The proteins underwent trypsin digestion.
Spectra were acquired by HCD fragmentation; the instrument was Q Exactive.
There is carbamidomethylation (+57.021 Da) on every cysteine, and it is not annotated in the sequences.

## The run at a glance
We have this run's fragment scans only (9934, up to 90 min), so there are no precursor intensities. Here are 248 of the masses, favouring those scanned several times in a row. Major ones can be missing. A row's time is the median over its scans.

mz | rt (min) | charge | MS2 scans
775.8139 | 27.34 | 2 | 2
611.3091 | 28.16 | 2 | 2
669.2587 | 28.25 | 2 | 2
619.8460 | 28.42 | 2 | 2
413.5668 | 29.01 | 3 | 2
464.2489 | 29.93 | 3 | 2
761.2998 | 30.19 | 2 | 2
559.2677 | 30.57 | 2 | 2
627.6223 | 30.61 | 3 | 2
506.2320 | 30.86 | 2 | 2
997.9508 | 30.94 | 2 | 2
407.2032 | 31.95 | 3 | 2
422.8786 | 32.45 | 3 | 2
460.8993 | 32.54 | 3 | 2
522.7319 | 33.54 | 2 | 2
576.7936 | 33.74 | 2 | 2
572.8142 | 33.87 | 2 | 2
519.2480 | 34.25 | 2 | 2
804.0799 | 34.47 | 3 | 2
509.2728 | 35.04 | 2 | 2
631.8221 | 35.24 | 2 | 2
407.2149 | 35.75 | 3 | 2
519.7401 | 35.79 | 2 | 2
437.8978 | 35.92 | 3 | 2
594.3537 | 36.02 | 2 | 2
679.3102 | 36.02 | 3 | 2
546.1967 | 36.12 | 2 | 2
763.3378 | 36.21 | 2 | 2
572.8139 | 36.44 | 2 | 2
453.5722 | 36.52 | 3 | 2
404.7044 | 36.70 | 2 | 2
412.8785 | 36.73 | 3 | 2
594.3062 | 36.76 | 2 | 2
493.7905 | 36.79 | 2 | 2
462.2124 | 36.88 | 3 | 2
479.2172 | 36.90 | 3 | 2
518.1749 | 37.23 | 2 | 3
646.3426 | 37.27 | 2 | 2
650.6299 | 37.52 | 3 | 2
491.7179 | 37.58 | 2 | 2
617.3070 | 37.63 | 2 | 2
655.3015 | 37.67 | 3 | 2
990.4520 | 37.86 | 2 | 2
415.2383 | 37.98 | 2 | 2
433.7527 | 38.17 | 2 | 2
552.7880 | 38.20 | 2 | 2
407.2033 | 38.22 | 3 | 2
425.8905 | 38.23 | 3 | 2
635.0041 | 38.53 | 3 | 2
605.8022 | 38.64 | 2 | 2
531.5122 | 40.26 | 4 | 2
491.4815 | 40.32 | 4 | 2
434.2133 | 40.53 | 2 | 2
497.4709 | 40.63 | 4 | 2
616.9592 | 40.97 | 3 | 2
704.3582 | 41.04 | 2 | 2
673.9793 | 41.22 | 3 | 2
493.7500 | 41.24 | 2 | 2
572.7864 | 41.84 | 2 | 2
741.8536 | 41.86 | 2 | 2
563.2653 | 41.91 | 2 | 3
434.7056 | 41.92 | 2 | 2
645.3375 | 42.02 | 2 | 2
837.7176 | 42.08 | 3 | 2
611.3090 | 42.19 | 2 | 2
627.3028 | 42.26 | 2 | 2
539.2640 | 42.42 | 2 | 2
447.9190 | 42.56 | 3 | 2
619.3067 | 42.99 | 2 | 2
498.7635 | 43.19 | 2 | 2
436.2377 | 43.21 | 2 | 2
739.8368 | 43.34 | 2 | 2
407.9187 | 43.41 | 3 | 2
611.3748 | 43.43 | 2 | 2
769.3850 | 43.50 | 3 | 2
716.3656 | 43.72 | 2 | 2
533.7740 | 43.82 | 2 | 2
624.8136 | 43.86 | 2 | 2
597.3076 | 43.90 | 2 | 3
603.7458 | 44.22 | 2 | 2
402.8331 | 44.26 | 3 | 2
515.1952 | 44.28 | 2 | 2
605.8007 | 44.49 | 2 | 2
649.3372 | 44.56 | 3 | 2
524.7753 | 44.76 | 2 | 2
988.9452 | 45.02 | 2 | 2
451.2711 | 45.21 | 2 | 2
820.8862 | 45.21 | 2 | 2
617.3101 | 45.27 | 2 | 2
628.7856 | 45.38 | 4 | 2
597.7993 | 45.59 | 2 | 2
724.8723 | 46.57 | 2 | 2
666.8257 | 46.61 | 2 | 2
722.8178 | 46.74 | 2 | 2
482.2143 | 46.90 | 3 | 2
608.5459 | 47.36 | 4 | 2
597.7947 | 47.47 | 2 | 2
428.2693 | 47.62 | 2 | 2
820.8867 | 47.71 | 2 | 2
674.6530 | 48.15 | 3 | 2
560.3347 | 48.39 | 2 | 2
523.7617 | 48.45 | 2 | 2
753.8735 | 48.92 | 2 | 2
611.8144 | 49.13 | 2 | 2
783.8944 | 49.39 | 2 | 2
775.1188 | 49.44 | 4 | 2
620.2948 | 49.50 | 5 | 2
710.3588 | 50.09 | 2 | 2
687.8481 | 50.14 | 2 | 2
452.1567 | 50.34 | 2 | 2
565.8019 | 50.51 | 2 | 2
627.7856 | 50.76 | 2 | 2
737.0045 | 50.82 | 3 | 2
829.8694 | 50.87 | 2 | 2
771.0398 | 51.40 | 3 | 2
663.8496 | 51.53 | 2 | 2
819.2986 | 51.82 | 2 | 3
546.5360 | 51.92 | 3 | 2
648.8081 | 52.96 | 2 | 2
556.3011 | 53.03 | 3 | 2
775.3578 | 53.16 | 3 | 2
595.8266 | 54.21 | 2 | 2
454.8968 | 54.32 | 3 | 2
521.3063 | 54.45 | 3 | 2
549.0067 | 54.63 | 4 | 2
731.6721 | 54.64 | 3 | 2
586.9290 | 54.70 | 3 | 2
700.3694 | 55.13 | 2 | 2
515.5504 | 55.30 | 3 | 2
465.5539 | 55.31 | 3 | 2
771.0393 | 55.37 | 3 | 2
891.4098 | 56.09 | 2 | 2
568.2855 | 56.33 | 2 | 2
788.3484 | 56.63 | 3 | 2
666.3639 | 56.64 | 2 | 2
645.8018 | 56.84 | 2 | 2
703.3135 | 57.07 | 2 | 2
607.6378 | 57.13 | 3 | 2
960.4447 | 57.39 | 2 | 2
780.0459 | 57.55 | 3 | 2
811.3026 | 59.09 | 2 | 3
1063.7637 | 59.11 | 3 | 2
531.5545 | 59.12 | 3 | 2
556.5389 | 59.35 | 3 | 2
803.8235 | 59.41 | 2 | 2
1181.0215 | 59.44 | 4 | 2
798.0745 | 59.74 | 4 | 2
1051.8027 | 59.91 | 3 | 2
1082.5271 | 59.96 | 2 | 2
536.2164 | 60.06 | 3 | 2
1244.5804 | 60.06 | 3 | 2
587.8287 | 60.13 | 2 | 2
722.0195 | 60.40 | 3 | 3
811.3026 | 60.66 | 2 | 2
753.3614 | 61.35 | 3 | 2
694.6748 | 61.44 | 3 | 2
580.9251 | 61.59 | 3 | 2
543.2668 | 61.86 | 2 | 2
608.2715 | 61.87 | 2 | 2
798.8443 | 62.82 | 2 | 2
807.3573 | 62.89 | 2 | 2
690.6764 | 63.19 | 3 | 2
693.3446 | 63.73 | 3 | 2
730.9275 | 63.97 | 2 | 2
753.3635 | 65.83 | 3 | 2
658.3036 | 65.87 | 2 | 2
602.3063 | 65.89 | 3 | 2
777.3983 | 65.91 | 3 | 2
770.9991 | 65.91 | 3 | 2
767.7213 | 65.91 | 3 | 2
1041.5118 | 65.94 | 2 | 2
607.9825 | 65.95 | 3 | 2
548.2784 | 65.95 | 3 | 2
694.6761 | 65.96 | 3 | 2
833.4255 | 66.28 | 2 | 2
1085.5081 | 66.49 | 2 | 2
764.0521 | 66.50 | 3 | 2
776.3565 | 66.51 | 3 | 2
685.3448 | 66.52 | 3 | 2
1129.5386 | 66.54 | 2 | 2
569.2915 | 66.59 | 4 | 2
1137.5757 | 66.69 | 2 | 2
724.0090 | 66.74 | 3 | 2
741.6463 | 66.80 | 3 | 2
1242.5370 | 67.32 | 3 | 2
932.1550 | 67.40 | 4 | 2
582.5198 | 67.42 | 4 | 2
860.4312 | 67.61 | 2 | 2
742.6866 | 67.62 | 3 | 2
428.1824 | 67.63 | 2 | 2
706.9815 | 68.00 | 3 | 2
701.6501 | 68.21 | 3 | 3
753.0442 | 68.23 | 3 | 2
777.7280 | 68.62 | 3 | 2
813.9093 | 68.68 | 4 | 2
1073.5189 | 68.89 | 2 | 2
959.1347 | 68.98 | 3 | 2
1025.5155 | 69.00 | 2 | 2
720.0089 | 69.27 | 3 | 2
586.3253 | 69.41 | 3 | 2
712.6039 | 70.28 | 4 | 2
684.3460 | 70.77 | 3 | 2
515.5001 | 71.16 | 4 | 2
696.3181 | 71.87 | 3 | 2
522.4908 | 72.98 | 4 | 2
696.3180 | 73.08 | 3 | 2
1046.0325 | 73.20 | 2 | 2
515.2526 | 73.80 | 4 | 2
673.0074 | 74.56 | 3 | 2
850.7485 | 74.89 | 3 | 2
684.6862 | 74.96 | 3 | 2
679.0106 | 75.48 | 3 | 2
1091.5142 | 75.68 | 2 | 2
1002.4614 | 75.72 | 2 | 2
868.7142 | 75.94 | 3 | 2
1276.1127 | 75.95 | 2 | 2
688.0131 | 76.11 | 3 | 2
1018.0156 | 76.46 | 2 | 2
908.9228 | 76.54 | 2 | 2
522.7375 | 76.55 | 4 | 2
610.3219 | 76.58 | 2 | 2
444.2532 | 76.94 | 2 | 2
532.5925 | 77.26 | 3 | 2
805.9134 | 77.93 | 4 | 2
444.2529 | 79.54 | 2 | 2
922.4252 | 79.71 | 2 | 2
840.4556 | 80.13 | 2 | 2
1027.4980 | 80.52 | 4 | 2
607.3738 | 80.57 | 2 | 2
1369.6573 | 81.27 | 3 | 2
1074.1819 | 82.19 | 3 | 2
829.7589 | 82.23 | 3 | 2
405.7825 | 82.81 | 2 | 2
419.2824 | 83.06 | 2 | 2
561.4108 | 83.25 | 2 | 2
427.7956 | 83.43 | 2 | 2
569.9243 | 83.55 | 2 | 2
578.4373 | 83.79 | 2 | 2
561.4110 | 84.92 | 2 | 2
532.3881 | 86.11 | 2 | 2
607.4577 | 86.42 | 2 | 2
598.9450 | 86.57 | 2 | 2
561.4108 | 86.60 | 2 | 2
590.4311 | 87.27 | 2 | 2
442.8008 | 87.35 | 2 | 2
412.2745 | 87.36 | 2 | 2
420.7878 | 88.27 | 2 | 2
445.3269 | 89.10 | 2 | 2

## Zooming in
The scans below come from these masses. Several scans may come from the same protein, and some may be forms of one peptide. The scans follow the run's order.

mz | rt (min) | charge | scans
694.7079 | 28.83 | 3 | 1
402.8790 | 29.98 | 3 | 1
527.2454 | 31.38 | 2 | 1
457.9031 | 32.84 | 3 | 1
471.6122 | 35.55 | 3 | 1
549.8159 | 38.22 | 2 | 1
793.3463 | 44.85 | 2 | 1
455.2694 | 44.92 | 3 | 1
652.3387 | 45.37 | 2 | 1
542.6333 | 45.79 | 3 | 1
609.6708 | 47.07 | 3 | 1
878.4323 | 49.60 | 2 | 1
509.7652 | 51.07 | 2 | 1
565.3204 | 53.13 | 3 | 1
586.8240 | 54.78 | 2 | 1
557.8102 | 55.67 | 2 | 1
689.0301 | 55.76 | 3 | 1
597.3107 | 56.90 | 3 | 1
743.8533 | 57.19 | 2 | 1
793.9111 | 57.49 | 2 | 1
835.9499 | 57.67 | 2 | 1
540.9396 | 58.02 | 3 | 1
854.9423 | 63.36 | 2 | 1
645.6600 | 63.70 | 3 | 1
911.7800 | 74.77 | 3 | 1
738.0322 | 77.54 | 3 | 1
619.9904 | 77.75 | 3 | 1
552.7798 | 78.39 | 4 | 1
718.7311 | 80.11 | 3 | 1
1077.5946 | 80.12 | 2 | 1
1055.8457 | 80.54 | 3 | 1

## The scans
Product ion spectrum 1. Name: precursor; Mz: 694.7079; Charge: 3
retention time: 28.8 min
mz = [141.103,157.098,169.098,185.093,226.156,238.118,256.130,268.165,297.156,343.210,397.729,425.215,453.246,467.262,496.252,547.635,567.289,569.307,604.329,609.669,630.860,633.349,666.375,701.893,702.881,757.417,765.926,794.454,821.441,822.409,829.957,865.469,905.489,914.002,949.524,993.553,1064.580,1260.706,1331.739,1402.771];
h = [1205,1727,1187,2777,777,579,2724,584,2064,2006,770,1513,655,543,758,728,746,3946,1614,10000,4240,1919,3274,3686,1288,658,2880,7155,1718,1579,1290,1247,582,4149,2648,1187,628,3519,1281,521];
Assigned peaks: 343.210 y3, 569.307 y5, 794.454 y7, 397.729 y7++, 993.553 y9, 1064.580 y10, 1260.706 y12, 630.860 y12++, 1331.739 y13, 666.375 y13++, 1402.771 y14, 701.893 y14++, 765.926 y15++, 829.957 y16++, 865.469 y17++, 914.002 y18++, 609.669 y18+++, 949.524 y19++, 633.349 y19+++, 185.093 b2, 256.130 b3, 822.409 b9, 757.417 b16++, 905.489 y8-NH3, 453.246 y8-NH3++, 821.441 y16-NH3++, 238.118 b3-H2O, 157.098 a2, 141.103 int PA-CO, 169.098 int PA, 226.156 int PK, 268.165 int APV, 297.156 int PAQ, 425.215 int PAQQ, 467.262 int PVAAQ, 496.252 int PAQQA, 567.289 int PAQQAA
Possible peptides:
  SPAPAQQAAPVAAQPKPEPAR (0.99)

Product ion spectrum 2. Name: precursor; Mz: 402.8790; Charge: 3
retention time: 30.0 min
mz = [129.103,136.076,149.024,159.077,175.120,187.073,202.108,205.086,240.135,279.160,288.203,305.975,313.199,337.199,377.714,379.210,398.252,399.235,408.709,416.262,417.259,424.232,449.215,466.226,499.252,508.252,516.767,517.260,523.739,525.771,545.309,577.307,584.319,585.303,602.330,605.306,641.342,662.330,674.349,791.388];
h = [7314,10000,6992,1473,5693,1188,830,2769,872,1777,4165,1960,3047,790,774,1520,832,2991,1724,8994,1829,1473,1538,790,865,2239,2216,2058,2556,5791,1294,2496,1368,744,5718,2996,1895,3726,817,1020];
Assigned peaks: 175.120 y1, 288.203 y2, 416.262 y3, 545.309 y4, 602.330 y5, 525.771 y8++, 313.199 b3, 605.306 b5, 662.330 b6, 516.767 b9++, 398.252 y3-H2O, 399.235 y3-NH3, 584.319 y5-H2O, 585.303 y5-NH3, 517.260 y8-NH3++, 508.252 b9-NH3++, 129.103 a2, 577.307 a5, 159.077 int EG-CO, 187.073 int EG, 449.215 int RYE, 136.076 immonium Y
Possible peptides:
  GVRYEGEQIR (0.99)

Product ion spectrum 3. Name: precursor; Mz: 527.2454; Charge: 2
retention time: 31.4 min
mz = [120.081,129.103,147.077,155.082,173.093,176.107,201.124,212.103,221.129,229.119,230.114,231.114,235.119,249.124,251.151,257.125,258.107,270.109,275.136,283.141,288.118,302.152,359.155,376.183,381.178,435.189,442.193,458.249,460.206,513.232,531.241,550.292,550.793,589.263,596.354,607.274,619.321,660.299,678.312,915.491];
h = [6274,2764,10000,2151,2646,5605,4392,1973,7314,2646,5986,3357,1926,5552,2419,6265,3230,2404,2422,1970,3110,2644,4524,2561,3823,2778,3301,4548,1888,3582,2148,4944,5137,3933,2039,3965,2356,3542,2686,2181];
Assigned peaks: 147.077 y2, 275.136 y3, 376.183 y4, 249.124 b2, 435.189 b4, 607.274 b6, 678.312 b7, 257.125 y3-H2O, 258.107 y3-NH3, 359.155 y4-NH3, 231.114 b2-H2O, 302.152 b3-H2O, 589.263 b6-H2O, 660.299 b7-H2O, 221.129 a2, 155.082 int TA-H2O, 173.093 int TA, 212.103 int TQ-H2O, 230.114 int TQ, 270.109 int TAD-H2O, 288.118 int TAD, 120.081 immonium F
Possible peptides:
  FTADTAATQGA (0.99)

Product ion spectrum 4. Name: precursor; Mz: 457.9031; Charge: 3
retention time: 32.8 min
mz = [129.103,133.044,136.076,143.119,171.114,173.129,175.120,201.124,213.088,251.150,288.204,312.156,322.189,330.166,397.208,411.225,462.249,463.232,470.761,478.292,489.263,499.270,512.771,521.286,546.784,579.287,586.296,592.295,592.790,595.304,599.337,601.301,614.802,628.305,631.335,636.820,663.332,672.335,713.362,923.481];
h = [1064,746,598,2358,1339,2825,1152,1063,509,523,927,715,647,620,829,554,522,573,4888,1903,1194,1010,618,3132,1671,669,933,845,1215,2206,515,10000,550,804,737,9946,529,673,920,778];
Assigned peaks: 175.120 y1, 322.189 y2, 478.292 y3, 470.761 y7++, 521.286 y8++, 601.301 y9++, 636.820 y10++, 171.114 b2, 923.481 y7-NH3, 462.249 y7-NH3++, 512.771 y8-NH3++, 592.295 y9-H2O++, 592.790 y9-NH3++, 628.305 y10-NH3++, 143.119 a2, 251.150 int LH, 463.232 int PLHD, 133.044 immonium C(cam)
Possible peptides:
  VACTPLHDRFR (0.99)

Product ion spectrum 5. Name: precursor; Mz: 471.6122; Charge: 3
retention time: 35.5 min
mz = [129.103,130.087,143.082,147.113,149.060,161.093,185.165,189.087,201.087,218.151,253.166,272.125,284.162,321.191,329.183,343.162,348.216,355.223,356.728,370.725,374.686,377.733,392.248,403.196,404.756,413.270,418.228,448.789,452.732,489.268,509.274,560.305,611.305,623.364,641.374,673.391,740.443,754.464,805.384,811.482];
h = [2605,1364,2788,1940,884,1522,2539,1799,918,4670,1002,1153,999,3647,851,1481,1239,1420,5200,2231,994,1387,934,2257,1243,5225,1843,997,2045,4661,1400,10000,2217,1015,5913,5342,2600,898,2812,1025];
Assigned peaks: 147.113 y1, 218.151 y2, 418.228 y4, 489.268 y5, 560.305 y6, 673.391 y7, 641.374 b5, 321.191 b5++, 740.443 b6, 370.725 b6++, 129.103 y1-H2O, 130.087 y1-NH3, 329.183 y3-H2O, 253.166 b2-NH3, 623.364 b5-H2O, 143.082 int AA, 201.087 int AE, 272.125 int AAE, 343.162 int QDV
Possible peptides:
  IRKQDVLAAAEAK (0.99)

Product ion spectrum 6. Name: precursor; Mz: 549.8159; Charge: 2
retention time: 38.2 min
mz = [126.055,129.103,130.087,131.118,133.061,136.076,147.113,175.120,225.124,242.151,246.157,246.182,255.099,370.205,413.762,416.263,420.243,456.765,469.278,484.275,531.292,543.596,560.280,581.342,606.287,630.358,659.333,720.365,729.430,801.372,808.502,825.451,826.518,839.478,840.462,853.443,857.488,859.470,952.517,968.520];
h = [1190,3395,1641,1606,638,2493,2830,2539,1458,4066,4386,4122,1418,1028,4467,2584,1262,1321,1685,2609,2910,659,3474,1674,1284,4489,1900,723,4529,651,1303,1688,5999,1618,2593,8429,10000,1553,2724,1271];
Assigned peaks: 175.120 y1, 246.157 y2, 416.263 y4, 531.292 y5, 630.358 y6, 729.430 y7, 857.488 y8, 242.151 b2, 370.205 b3, 469.278 b4, 839.478 y8-H2O, 840.462 y8-NH3, 420.243 y8-H2O++, 968.520 y9-NH3, 484.275 y9-H2O++, 225.124 b2-NH3
Possible peptides:
  IQQVVDVAAR (0.99)

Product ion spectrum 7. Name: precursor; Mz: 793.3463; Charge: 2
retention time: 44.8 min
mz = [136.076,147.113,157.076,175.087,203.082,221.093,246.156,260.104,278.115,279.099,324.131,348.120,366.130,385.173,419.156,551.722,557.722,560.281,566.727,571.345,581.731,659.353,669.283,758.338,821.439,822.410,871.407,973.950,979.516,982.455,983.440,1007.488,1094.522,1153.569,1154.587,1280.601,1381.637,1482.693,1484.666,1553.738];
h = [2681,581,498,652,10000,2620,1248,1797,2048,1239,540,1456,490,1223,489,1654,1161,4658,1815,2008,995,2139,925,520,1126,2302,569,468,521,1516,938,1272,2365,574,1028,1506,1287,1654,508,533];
Assigned peaks: 246.156 y2, 560.281 y5, 324.131 b3
Possible peptides:
  HEGASTEQDAANEAR (0.40)
  other (0.60)

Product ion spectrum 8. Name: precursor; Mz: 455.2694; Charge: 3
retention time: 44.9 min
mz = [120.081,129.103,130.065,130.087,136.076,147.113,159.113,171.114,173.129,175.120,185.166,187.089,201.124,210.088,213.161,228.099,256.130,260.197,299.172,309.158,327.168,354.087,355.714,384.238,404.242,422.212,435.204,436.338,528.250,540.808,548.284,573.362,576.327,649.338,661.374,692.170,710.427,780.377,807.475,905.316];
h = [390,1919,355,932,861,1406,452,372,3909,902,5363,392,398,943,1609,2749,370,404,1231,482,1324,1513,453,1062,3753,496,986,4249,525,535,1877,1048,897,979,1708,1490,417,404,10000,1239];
Assigned peaks: 147.113 y1, 260.197 y2, 573.362 y5, 710.427 y6, 355.714 y6++, 807.475 y7, 404.242 y7++, 540.808 y10++, 576.327 y11++, 213.161 b2, 129.103 y1-H2O, 130.087 y1-NH3, 185.166 a2, 171.114 int VA, 435.204 int PHAE, 548.284 int PHAEI, 661.374 int PHAEIL
Possible peptides:
  IVASSVPHAEILK (0.99)

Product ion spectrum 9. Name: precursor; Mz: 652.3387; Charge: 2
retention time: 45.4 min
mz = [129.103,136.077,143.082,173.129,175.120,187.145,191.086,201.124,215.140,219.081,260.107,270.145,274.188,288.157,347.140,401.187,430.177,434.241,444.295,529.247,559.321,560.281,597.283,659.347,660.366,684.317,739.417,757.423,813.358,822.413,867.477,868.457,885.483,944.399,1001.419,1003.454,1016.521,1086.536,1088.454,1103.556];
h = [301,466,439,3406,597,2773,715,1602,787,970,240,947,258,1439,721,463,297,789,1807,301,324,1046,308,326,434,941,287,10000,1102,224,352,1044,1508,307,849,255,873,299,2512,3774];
Assigned peaks: 175.120 y1, 274.188 y2, 444.295 y4, 559.321 y5, 660.366 y6, 757.423 y7, 885.483 y8, 1016.521 y9, 1103.556 y10, 201.124 b2, 288.157 b3, 739.417 y7-H2O, 867.477 y8-H2O, 868.457 y8-NH3, 434.241 y8-H2O++, 1086.536 y10-NH3, 270.145 b3-H2O, 401.187 b4-H2O, 529.247 b5-H2O, 173.129 a2, 191.086 int SM-CO, 219.081 int SM, 260.107 int MQ, 347.140 int SMQ
Possible peptides:
  TVSMQPTDGLVR (0.99)
Probable second peptide in the scan: TLSGMESYCVR (2+, m/z 651.80): 215.140 b2, 597.283 y4, 684.317 y5, 813.358 y6, 944.399 y7, 1001.419 y8, 1088.454 y9

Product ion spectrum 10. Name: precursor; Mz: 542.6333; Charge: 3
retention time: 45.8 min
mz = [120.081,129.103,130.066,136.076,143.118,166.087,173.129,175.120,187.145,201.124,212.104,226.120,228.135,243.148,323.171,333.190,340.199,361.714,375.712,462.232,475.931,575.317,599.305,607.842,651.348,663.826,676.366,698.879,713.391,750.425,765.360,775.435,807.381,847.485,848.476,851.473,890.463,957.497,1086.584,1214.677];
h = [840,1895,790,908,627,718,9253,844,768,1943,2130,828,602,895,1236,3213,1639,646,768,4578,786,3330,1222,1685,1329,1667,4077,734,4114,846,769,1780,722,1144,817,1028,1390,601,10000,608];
Assigned peaks: 175.120 y1, 333.190 y3, 462.232 y4, 575.317 y5, 676.366 y6, 775.435 y7, 890.463 y8, 1086.584 y10, 1214.677 y11, 607.842 y11++, 713.391 y13++, 475.931 y13+++, 201.124 b2, 851.473 b8, 173.129 a2, 212.104 int PN, 243.148 int NK, 340.199 int PNK, 651.348 int PNKPVD
Possible peptides:
  SLPNKPVDVTLEGTR (0.99)

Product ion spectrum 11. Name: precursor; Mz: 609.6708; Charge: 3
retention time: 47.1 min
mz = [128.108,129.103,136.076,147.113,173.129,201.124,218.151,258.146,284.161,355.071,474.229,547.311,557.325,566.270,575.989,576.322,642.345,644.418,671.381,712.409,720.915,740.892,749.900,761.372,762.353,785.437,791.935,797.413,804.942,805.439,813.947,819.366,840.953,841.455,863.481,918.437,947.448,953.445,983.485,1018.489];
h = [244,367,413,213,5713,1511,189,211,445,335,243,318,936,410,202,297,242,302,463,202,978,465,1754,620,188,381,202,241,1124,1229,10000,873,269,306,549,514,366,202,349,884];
Assigned peaks: 147.113 y1, 644.418 y5, 557.325 y9++, 671.381 y11++, 720.915 y12++, 785.437 y13++, 813.947 y14++, 863.481 y15++, 575.989 y15+++, 201.124 b2, 258.146 b3, 840.953 b15++, 129.103 y1-H2O, 804.942 y14-H2O++, 805.439 y14-NH3++, 173.129 a2, 576.322 y15+++ isotope, 841.455 b15++ isotope
Possible peptides:
  TVGEVLDRTPDRLVEK (0.99)

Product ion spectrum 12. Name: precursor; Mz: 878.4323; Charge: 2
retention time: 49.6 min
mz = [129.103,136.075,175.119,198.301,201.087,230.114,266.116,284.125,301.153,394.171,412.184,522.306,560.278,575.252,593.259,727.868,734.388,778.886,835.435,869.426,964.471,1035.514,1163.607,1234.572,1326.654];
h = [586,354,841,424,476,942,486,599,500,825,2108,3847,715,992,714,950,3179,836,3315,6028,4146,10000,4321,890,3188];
Assigned peaks: 175.119 y1, 522.306 y4, 734.388 y6, 835.435 y7, 964.471 y8, 1035.514 y9, 1163.607 y10, 1326.654 y11, 727.868 y12++, 201.087 b2, 593.259 b5, 560.278 b10++, 1234.572 b11, 284.125 b3-H2O, 412.184 b4-H2O, 575.252 b5-H2O, 869.426 p-H2O++, 230.114 int TQ, 301.153 int ATQ, 136.075 immonium Y
Possible peptides:
  EATQYKAETPDFSIR (0.99)

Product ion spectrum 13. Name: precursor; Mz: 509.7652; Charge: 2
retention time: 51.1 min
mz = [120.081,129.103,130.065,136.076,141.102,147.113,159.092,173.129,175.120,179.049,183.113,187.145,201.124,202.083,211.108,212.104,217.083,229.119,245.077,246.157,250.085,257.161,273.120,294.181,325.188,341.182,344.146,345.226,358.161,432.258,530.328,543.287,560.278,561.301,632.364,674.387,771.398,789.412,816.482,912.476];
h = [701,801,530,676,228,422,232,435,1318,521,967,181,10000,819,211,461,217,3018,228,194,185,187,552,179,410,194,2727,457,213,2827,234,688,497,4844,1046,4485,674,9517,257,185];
Assigned peaks: 175.120 y1, 345.226 y3, 432.258 y4, 561.301 y5, 674.387 y6, 789.412 y7, 229.119 b2, 344.146 b3, 257.161 y2-NH3, 543.287 y5-H2O, 771.398 y7-H2O, 211.108 b2-H2O, 201.124 a2, 217.083 int ES, 358.161 int DLE
Possible peptides:
  DLDLESAVR picked at isotope +1 (0.99)

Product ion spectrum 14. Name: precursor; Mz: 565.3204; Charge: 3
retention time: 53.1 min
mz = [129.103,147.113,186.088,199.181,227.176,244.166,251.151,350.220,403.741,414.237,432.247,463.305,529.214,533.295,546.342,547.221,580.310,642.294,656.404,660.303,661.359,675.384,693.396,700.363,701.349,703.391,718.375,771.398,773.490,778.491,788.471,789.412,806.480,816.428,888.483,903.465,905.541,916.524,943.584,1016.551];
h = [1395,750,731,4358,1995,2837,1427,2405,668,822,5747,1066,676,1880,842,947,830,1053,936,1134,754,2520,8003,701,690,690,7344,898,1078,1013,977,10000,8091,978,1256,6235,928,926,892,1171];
Assigned peaks: 147.113 y1, 432.247 y4, 533.295 y5, 661.359 y6, 718.375 y7, 789.412 y8, 888.483 y9, 251.151 b2, 350.220 b3, 463.305 b4, 693.396 b6, 806.480 b7, 403.741 b7++, 905.541 b8, 129.103 y1-H2O, 414.237 y4-H2O, 700.363 y7-H2O, 701.349 y7-NH3, 771.398 y8-H2O, 546.342 b5-H2O, 675.384 b6-H2O, 788.471 b7-H2O, 186.088 int GQ
Possible peptides:
  IHVITELVAGQTPSTK (0.99)
Probable second peptide in the scan: ILSCGELIPK (2+, m/z 565.32): 227.176 b2, 244.166 y2, 656.404 y6, 660.303 b6, 816.428 y7, 903.465 y8, 1016.551 y9

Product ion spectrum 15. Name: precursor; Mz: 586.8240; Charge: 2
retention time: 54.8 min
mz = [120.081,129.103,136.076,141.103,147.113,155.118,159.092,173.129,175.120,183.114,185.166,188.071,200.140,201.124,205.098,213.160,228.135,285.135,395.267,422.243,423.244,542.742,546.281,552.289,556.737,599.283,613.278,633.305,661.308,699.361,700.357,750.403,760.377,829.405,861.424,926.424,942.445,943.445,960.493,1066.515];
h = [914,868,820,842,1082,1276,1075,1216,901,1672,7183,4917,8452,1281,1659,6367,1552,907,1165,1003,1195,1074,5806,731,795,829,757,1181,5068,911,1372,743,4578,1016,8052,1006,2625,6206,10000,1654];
Assigned peaks: 175.120 y1, 546.281 y4, 661.308 y5, 760.377 y6, 861.424 y7, 960.493 y8, 213.160 b2, 395.267 b4-H2O, 185.166 a2, 173.129 int VT-CO, 183.114 int VT-H2O, 201.124 int VT, 159.092 immonium W
Possible peptides:
  LVVTVDGQWR (0.99)

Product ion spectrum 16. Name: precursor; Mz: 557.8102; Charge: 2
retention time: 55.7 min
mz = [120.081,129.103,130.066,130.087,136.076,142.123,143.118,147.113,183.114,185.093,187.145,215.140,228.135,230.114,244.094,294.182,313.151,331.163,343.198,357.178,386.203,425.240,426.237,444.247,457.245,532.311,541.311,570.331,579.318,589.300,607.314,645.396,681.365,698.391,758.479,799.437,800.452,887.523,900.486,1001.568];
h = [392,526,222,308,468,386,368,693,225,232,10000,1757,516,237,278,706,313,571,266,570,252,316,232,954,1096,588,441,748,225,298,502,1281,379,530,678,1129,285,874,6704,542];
Assigned peaks: 147.113 y1, 294.182 y2, 457.245 y3, 570.331 y4, 698.391 y5, 799.437 y6, 900.486 y7, 215.140 b2, 129.103 y1-H2O, 130.087 y1-NH3, 681.365 y5-NH3, 187.145 a2, 230.114 int TQ, 313.151 int TTQ-H2O, 331.163 int TTQ, 343.198 int TQL, 444.247 int ITTQ, 120.081 immonium F, 136.076 immonium Y
Possible peptides:
  TITTQLYFK (0.99)

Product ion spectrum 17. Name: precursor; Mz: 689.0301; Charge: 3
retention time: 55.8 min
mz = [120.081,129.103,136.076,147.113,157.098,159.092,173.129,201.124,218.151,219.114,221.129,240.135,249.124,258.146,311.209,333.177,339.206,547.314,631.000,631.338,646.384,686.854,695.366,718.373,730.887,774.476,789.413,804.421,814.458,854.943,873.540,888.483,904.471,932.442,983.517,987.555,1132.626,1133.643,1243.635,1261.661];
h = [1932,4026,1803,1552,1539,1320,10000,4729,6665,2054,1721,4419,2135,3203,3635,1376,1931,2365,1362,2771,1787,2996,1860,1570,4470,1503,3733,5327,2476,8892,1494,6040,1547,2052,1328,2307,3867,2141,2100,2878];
Assigned peaks: 147.113 y1, 218.151 y2, 333.177 y3, 547.314 y5, 646.384 y6, 774.476 y7, 873.540 y8, 1132.626 y11, 1261.661 y12, 631.338 y12++, 695.366 y13++, 730.887 y14++, 854.943 y16++, 904.471 y17++, 983.517 y19++, 157.098 b2, 258.146 b3, 804.421 b8, 201.124 y2-NH3, 686.854 y13-NH3++, 240.135 b3-H2O, 339.206 b4-H2O, 129.103 a2, 219.114 int FA, 221.129 int TF-CO, 249.124 int TF, 120.081 immonium F
Possible peptides:
  VGTVTFAQEGSDVKVTLDAK (0.99)

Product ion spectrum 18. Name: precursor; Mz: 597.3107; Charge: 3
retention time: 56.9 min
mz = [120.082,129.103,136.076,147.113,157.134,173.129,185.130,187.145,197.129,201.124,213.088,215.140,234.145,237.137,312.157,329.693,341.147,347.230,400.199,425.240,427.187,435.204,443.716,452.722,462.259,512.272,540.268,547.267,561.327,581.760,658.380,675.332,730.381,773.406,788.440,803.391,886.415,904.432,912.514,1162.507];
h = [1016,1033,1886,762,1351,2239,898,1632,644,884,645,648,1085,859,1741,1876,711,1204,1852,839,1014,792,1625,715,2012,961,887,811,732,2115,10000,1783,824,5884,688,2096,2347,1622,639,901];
Assigned peaks: 147.113 y1, 234.145 y2, 347.230 y3, 462.259 y4, 561.327 y5, 658.380 y6, 329.693 y6++, 773.406 y7, 400.199 b3, 547.267 b4, 675.332 b5, 803.391 b6, 904.432 b7, 452.722 b7++, 129.103 y1-H2O, 886.415 b7-H2O, 443.716 b7-H2O++, 173.129 int LS-CO, 187.145 int TI-CO, 197.129 int PV, 201.124 int LS, 213.088 int DP, 215.140 int TI, 312.157 int DPV, 425.240 int IDPV, 427.187 int DPVD, 512.272 int PVDLS, 120.082 immonium F, 136.076 immonium Y
Possible peptides:
  VYHFQQTIDPVDLSK (0.99)

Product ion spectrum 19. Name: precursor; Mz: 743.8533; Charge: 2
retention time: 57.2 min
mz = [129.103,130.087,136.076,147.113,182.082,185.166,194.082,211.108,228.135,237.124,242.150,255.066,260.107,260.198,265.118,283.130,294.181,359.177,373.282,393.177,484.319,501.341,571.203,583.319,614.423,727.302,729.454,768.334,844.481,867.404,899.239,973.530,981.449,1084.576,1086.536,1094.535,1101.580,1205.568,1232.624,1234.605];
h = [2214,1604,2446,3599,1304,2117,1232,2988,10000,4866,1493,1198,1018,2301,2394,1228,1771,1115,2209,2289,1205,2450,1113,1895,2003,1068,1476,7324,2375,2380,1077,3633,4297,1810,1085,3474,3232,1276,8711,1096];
Assigned peaks: 147.113 y1, 294.181 y2, 768.334 y7, 867.404 y8, 981.449 y9, 1094.535 y10, 265.118 b2, 393.177 b3, 129.103 y1-H2O, 130.087 y1-NH3, 1205.568 y11-NH3, 237.124 a2, 136.076 immonium Y
Possible peptides:
  TYQLNVGGNMDFK (0.99)

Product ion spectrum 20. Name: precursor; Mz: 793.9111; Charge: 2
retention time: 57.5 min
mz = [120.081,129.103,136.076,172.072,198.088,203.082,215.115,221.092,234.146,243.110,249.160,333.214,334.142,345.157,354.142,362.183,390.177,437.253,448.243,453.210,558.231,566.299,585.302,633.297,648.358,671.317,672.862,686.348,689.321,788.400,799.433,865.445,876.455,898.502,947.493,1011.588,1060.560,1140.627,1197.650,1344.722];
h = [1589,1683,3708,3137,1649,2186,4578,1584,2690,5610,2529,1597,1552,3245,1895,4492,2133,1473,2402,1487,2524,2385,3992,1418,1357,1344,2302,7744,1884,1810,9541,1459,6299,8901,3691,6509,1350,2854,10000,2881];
Assigned peaks: 234.146 y2, 333.214 y3, 448.243 y4, 585.302 y5, 686.348 y6, 799.433 y7, 898.502 y8, 1011.588 y9, 1140.627 y10, 1197.650 y11, 1344.722 y12, 672.862 y12++, 172.072 b3, 243.110 b4, 390.177 b5, 689.321 b8, 788.400 b9, 129.103 y1-H2O, 558.231 b7-H2O, 671.317 b8-H2O, 215.115 a4, 362.183 a5, 334.142 int FGE, 354.142 int THD, 453.210 int THDV, 120.081 immonium F
Possible peptides:
  GGGAFGELVITHDVSK (0.99)

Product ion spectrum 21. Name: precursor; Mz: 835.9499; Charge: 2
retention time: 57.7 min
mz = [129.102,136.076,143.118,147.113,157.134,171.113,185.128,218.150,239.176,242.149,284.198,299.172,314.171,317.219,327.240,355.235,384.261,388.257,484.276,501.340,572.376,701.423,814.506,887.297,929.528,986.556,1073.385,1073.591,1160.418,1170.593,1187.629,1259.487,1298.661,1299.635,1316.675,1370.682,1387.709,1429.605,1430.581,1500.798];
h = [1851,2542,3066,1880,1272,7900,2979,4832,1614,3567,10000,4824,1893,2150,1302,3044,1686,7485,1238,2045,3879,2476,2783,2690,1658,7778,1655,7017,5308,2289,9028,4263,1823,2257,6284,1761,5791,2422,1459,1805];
Assigned peaks: 147.113 y1, 218.150 y2, 317.219 y3, 388.257 y4, 501.340 y5, 572.376 y6, 701.423 y7, 814.506 y8, 929.528 y9, 986.556 y10, 1073.591 y11, 1187.629 y12, 1316.675 y13, 1387.709 y14, 1500.798 y15, 171.113 b2, 284.198 b3, 355.235 b4, 484.276 b5, 129.102 y1-H2O, 1170.593 y12-NH3, 1298.661 y13-H2O, 1299.635 y13-NH3, 1370.682 y14-NH3, 143.118 a2, 327.240 a4, 157.134 int LA-CO, 185.128 int LA, 242.149 int AVA, 314.171 int LAE
Possible peptides:
  AVLAENSGDLEAIAVAK (0.99)

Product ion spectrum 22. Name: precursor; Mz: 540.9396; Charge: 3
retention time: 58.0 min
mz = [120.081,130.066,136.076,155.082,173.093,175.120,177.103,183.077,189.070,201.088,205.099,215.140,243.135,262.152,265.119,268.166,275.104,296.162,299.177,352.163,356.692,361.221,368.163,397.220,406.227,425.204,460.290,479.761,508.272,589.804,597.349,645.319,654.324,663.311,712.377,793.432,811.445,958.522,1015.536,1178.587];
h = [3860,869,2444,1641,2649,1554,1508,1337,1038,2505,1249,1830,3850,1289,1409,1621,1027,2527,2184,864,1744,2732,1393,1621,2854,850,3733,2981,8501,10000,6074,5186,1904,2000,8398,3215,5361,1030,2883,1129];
Assigned peaks: 175.120 y1, 262.152 y2, 361.221 y3, 460.290 y4, 597.349 y5, 299.177 y5++, 712.377 y6, 356.692 y6++, 811.445 y7, 406.227 y7++, 958.522 y8, 479.761 y8++, 1015.536 y9, 508.272 y9++, 589.804 y10++, 654.324 y11++, 201.088 b2, 793.432 y7-H2O, 397.220 y7-H2O++, 645.319 y11-H2O++, 183.077 b2-H2O, 296.162 b3-H2O, 425.204 b4-H2O, 173.093 a2, 177.103 int GF-CO, 205.099 int GF, 215.140 int LE-CO, 243.135 int LE, 352.163 int VDH, 368.163 int YGF, 120.081 immonium F, 136.076 immonium Y
Possible peptides:
  EALEYGFVDHVVSR (0.99)

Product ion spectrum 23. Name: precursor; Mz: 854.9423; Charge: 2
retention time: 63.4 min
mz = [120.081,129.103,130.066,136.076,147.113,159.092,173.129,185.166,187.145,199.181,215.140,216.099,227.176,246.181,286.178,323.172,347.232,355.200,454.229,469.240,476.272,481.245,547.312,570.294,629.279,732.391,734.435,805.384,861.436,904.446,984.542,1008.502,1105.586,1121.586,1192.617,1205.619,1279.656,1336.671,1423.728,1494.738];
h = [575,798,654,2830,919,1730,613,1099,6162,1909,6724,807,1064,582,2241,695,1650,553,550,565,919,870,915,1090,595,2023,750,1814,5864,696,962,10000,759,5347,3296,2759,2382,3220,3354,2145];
Assigned peaks: 147.113 y1, 246.181 y2, 347.232 y3, 476.272 y4, 547.312 y5, 732.391 y7, 861.436 y8, 1008.502 y9, 1121.586 y10, 1192.617 y11, 1279.656 y12, 1336.671 y13, 1423.728 y14, 1494.738 y15, 215.140 b2, 286.178 b3, 129.103 y1-H2O, 355.200 b4-H2O, 570.294 b7-H2O, 187.145 a2, 216.099 int ASG, 120.081 immonium F
Possible peptides:
  TLASGSALFENAAETVK (0.99)

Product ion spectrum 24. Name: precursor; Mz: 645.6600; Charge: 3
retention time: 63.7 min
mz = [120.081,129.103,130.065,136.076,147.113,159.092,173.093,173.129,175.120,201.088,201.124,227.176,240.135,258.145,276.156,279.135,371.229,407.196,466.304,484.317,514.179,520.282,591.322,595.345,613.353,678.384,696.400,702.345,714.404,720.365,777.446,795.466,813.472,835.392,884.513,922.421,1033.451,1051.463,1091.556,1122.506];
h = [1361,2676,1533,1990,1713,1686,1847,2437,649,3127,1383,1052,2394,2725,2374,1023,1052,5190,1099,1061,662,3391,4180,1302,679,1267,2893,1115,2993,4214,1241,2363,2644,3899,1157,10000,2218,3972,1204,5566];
Assigned peaks: 147.113 y1, 276.156 y2, 407.196 y3, 520.282 y4, 591.322 y5, 720.365 y6, 835.392 y7, 922.421 y8, 1051.463 y9, 1122.506 y10, 258.145 b2, 371.229 b3, 484.317 b4, 613.353 b5, 714.404 b6, 813.472 b7, 884.513 b8, 129.103 y1-H2O, 130.065 y2-NH3++, 702.345 y6-H2O, 1033.451 y9-H2O, 240.135 b2-H2O, 466.304 b4-H2O, 595.345 b5-H2O, 696.400 b6-H2O, 795.466 b7-H2O, 173.093 int AE-CO, 173.129 int TV-CO, 201.088 int AE, 201.124 int TV, 227.176 int LL
Possible peptides:
  EKLLETVAESDEALMEK (0.99)

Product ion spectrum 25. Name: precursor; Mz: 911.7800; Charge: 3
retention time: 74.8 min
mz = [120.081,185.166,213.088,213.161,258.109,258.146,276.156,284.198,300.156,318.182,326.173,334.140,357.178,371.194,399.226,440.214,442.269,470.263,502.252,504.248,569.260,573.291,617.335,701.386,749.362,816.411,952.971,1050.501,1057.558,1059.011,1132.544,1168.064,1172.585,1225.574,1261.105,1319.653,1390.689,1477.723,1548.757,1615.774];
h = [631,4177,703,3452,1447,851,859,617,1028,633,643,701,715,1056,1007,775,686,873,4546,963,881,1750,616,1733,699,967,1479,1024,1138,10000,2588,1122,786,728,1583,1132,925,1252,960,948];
Assigned peaks: 276.156 y2, 502.252 y4, 573.291 y5, 701.386 y6, 816.411 y7, 1057.558 y9, 1172.585 y10, 1319.653 y11, 1390.689 y12, 1477.723 y13, 1548.757 y14, 952.971 y17++, 1059.011 y19++, 1132.544 y20++, 1168.064 y21++, 1225.574 y22++, 1261.105 y23++, 213.161 b2, 284.198 b3, 399.226 b4, 470.263 b5, 617.335 b6, 258.146 y2-H2O, 1050.501 y19-NH3++, 185.166 a2, 442.269 a5, 213.088 int PD, 258.109 int ADA, 300.156 int LAD, 326.173 int PDL, 334.140 int DAF, 357.178 int LNE, 371.194 int LADA, 440.214 int PDLN, 504.248 int FDQI, 569.260 int PDLNE, 120.081 immonium F
Possible peptides:
  VLADAFPDLNEASAFDQIDKAPEEK (0.99)

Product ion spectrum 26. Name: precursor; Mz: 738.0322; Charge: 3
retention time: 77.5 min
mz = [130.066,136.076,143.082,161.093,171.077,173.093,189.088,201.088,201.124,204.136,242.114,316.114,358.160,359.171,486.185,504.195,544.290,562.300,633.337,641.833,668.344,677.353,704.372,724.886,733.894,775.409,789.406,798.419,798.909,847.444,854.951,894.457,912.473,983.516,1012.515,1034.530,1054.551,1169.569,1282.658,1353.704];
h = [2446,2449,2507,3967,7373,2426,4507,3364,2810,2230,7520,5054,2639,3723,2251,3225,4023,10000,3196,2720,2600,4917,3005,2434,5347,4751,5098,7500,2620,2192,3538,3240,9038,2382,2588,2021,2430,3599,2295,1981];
Assigned peaks: 204.136 y2, 562.300 y5, 633.337 y6, 704.372 y7, 775.409 y8, 912.473 y9, 983.516 y10, 1054.551 y11, 1169.569 y12, 1282.658 y13, 641.833 y13++, 1353.704 y14, 677.353 y14++, 733.894 y15++, 798.419 y16++, 854.951 y17++, 1012.515 y20++, 189.088 b2, 504.195 b5, 668.344 y14-H2O++, 724.886 y15-H2O++, 789.406 y16-H2O++, 171.077 b2-H2O, 242.114 b3-H2O, 486.185 b5-H2O, 161.093 a2, 143.082 int AA, 173.093 int TA, 201.088 int AE, 316.114 int AED, 358.160 int EDI, 359.171 int PAW[Trp->Kynurenin]
Possible peptides:
  STAEDIELALDAAHAAAPAW[Trp->Kynurenin]GK (0.85)
  other (0.15)

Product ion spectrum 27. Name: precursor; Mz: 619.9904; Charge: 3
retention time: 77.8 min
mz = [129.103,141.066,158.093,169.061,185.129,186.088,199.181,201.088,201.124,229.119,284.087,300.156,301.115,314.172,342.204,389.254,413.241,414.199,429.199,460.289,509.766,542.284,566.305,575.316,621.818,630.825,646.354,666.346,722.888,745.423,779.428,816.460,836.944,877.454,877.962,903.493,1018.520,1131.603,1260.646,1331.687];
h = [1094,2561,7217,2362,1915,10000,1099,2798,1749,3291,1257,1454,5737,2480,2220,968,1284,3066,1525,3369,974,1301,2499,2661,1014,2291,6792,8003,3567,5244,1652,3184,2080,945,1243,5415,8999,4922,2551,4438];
Assigned peaks: 389.254 y3, 460.289 y4, 575.316 y5, 646.354 y6, 745.423 y7, 816.460 y8, 903.493 y9, 1018.520 y10, 509.766 y10++, 1131.603 y11, 566.305 y11++, 1260.646 y12, 630.825 y12++, 1331.687 y13, 666.346 y13++, 722.888 y14++, 779.428 y15++, 836.944 y16++, 186.088 b2, 301.115 b3, 414.199 b4, 129.103 y1-H2O, 621.818 y12-H2O++, 169.061 b2-NH3, 284.087 b3-NH3, 158.093 a2, 185.129 int IA, 201.088 int AE, 201.124 int DL-CO, 229.119 int DL, 300.156 int ADL, 314.172 int IAE, 342.204 int DLI, 413.241 int ADLI, 429.199 int AEID
Possible peptides:
  NADLIAEIDSAVADANKK (0.99)

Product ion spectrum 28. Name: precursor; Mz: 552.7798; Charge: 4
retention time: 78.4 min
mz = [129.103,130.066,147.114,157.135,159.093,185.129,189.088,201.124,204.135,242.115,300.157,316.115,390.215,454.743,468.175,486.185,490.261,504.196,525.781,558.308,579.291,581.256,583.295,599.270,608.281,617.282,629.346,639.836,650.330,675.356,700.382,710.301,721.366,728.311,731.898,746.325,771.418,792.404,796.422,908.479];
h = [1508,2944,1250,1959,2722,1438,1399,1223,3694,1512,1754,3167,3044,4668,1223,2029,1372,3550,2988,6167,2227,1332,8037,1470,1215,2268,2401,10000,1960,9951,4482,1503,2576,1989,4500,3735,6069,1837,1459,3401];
Against scan 26, the neutral mass is about 3.98 Da lighter. Shared peaks include that scan's b2, b5 and y2. Shifted by that mass: scan 26's y5 to 558.308, y6 to 629.346, y7 to 700.382, y8 to 771.418, y9 to 908.479.
Assigned peaks: 147.114 y1, 204.135 y2, 390.215 y3, 558.308 y5, 629.346 y6, 700.382 y7, 771.418 y8, 908.479 y9, 454.743 y9++, 490.261 y10++, 525.781 y11++, 583.295 y12++, 639.836 y13++, 675.356 y14++, 731.898 y15++, 796.422 y16++, 650.330 y19+++, 189.088 b2, 504.196 b5, 617.282 b6, 746.325 b7, 129.103 y1-H2O, 242.115 b3-H2O, 486.185 b5-H2O, 599.270 b6-H2O, 728.311 b7-H2O, 157.135 int LA-CO, 185.129 int LA, 300.157 int ALD, 316.115 int AED, 159.093 immonium W
Possible peptides:
  STAEDIELALDAAHAAAPAWGK (0.99)

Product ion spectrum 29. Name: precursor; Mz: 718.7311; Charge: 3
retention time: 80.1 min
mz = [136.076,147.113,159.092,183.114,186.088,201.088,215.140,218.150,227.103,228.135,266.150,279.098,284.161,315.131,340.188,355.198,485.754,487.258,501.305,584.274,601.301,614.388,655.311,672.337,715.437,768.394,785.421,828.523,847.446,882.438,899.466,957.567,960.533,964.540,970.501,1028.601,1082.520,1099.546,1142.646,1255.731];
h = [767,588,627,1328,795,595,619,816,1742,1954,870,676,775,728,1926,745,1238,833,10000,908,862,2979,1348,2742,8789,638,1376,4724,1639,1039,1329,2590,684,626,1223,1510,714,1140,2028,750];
Assigned peaks: 147.113 y1, 218.150 y2, 501.305 y5, 614.388 y6, 715.437 y7, 828.523 y8, 957.567 y9, 1028.601 y10, 1142.646 y11, 1255.731 y12, 228.135 b3, 899.466 b9, 882.438 b9-NH3, 186.088 int NA, 201.088 int AE, 215.140 int IT, 227.103 int PE, 266.150 int PSV-H2O, 284.161 int PSV, 315.131 int NAE, 340.188 int PEL, 355.198 int PSVA, 487.258 int PELF, 601.301 int PELFN, 672.337 int PELFNA
Possible peptides:
  GAVPELFNALNAEITLPSVAK (0.98)

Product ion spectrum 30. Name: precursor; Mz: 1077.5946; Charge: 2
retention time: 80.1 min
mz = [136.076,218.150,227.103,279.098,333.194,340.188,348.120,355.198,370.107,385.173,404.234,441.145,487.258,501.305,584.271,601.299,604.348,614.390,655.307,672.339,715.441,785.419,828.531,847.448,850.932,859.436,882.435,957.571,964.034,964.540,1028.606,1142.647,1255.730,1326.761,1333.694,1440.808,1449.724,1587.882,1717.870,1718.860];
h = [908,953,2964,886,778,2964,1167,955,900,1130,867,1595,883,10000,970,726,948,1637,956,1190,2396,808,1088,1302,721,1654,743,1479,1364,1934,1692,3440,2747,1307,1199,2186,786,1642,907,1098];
Same neutral mass as scan 29, at another charge and at about the same time. Shared peaks include that scan's y5, y6, y7, y8, y9, y10, y11 and y12.
Assigned peaks: 218.150 y2, 501.305 y5, 614.390 y6, 715.441 y7, 828.531 y8, 957.571 y9, 1028.606 y10, 1142.647 y11, 1255.730 y12, 1326.761 y13, 1440.808 y14, 1587.882 y15, 964.034 y18++, 882.435 b9-NH3, 227.103 int PE, 340.188 int PEL, 355.198 int PSVA, 487.258 int PELF, 601.299 int PELFN, 672.339 int PELFNA, 964.540 y18++ isotope
Possible peptides:
  GAVPELFNALNAEITLPSVAK (0.99)
Probable second peptide in the scan: YDSAPATDGSGTALGWTVAWK (2+, m/z 1077.51): 279.098 b2, 333.194 y2, 404.234 y3, 604.348 y5, 847.448 y7, 1333.694 y13, 1717.870 y17

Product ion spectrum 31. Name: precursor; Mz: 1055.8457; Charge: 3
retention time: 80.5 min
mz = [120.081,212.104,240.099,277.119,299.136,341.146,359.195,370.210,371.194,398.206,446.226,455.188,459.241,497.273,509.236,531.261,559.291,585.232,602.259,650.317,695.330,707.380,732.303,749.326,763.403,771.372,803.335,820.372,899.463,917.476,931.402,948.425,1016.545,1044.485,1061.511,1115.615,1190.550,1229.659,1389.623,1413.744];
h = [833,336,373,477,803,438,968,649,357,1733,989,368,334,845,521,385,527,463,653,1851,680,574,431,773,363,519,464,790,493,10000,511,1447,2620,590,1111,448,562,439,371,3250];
Assigned peaks: 359.195 y3, 446.226 y4, 650.317 y6, 763.403 y7, 917.476 y9, 459.241 y9++, 1016.545 y10, 1115.615 y11, 1229.659 y12, 1413.744 y14, 707.380 y14++, 212.104 b2, 341.146 b3, 455.188 b4, 602.259 b5, 749.326 b6, 820.372 b7, 948.425 b8, 1061.511 b9, 1190.550 b10, 899.463 y9-H2O, 585.232 b5-NH3, 732.303 b6-NH3, 803.335 b7-NH3, 931.402 b8-NH3, 1044.485 b9-NH3, 277.119 int FE, 299.136 int PSN, 371.194 int QIE, 398.206 int PSNV, 497.273 int PSNVV, 559.291 int PGIGFS, 120.081 immonium F
Possible peptides:
  NPENFFAQIEQASFEPSNVVPGIGFSPDK (0.99)

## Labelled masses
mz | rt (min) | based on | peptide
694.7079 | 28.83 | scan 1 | SPAPAQQAAPVAAQPKPEPAR
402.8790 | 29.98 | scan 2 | GVRYEGEQIR
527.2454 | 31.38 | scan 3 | FTADTAATQGA
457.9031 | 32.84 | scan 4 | VACTPLHDRFR
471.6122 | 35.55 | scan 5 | IRKQDVLAAAEAK
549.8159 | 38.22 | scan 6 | IQQVVDVAAR
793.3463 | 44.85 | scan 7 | HEGASTEQDAANEAR (only a guess)
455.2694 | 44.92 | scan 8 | IVASSVPHAEILK
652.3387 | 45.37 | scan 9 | TVSMQPTDGLVR
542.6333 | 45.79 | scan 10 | SLPNKPVDVTLEGTR
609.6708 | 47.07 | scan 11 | TVGEVLDRTPDRLVEK
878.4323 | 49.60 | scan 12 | EATQYKAETPDFSIR
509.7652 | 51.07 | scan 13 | DLDLESAVR picked at isotope +1
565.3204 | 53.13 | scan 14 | IHVITELVAGQTPSTK
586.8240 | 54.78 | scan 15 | LVVTVDGQWR
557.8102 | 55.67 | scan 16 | TITTQLYFK
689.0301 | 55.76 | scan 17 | VGTVTFAQEGSDVKVTLDAK
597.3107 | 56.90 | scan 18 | VYHFQQTIDPVDLSK
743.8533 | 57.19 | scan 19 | TYQLNVGGNMDFK
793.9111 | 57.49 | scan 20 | GGGAFGELVITHDVSK
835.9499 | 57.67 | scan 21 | AVLAENSGDLEAIAVAK
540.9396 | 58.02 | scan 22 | EALEYGFVDHVVSR
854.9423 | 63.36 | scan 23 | TLASGSALFENAAETVK
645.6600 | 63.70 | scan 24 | EKLLETVAESDEALMEK
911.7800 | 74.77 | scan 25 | VLADAFPDLNEASAFDQIDKAPEEK
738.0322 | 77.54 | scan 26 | STAEDIELALDAAHAAAPAW[Trp->Kynurenin]GK
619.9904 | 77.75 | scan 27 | NADLIAEIDSAVADANKK
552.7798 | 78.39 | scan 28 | STAEDIELALDAAHAAAPAWGK
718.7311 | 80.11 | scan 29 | GAVPELFNALNAEITLPSVAK
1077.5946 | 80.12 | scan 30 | GAVPELFNALNAEITLPSVAK
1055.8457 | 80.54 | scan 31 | NPENFFAQIEQASFEPSNVVPGIGFSPDK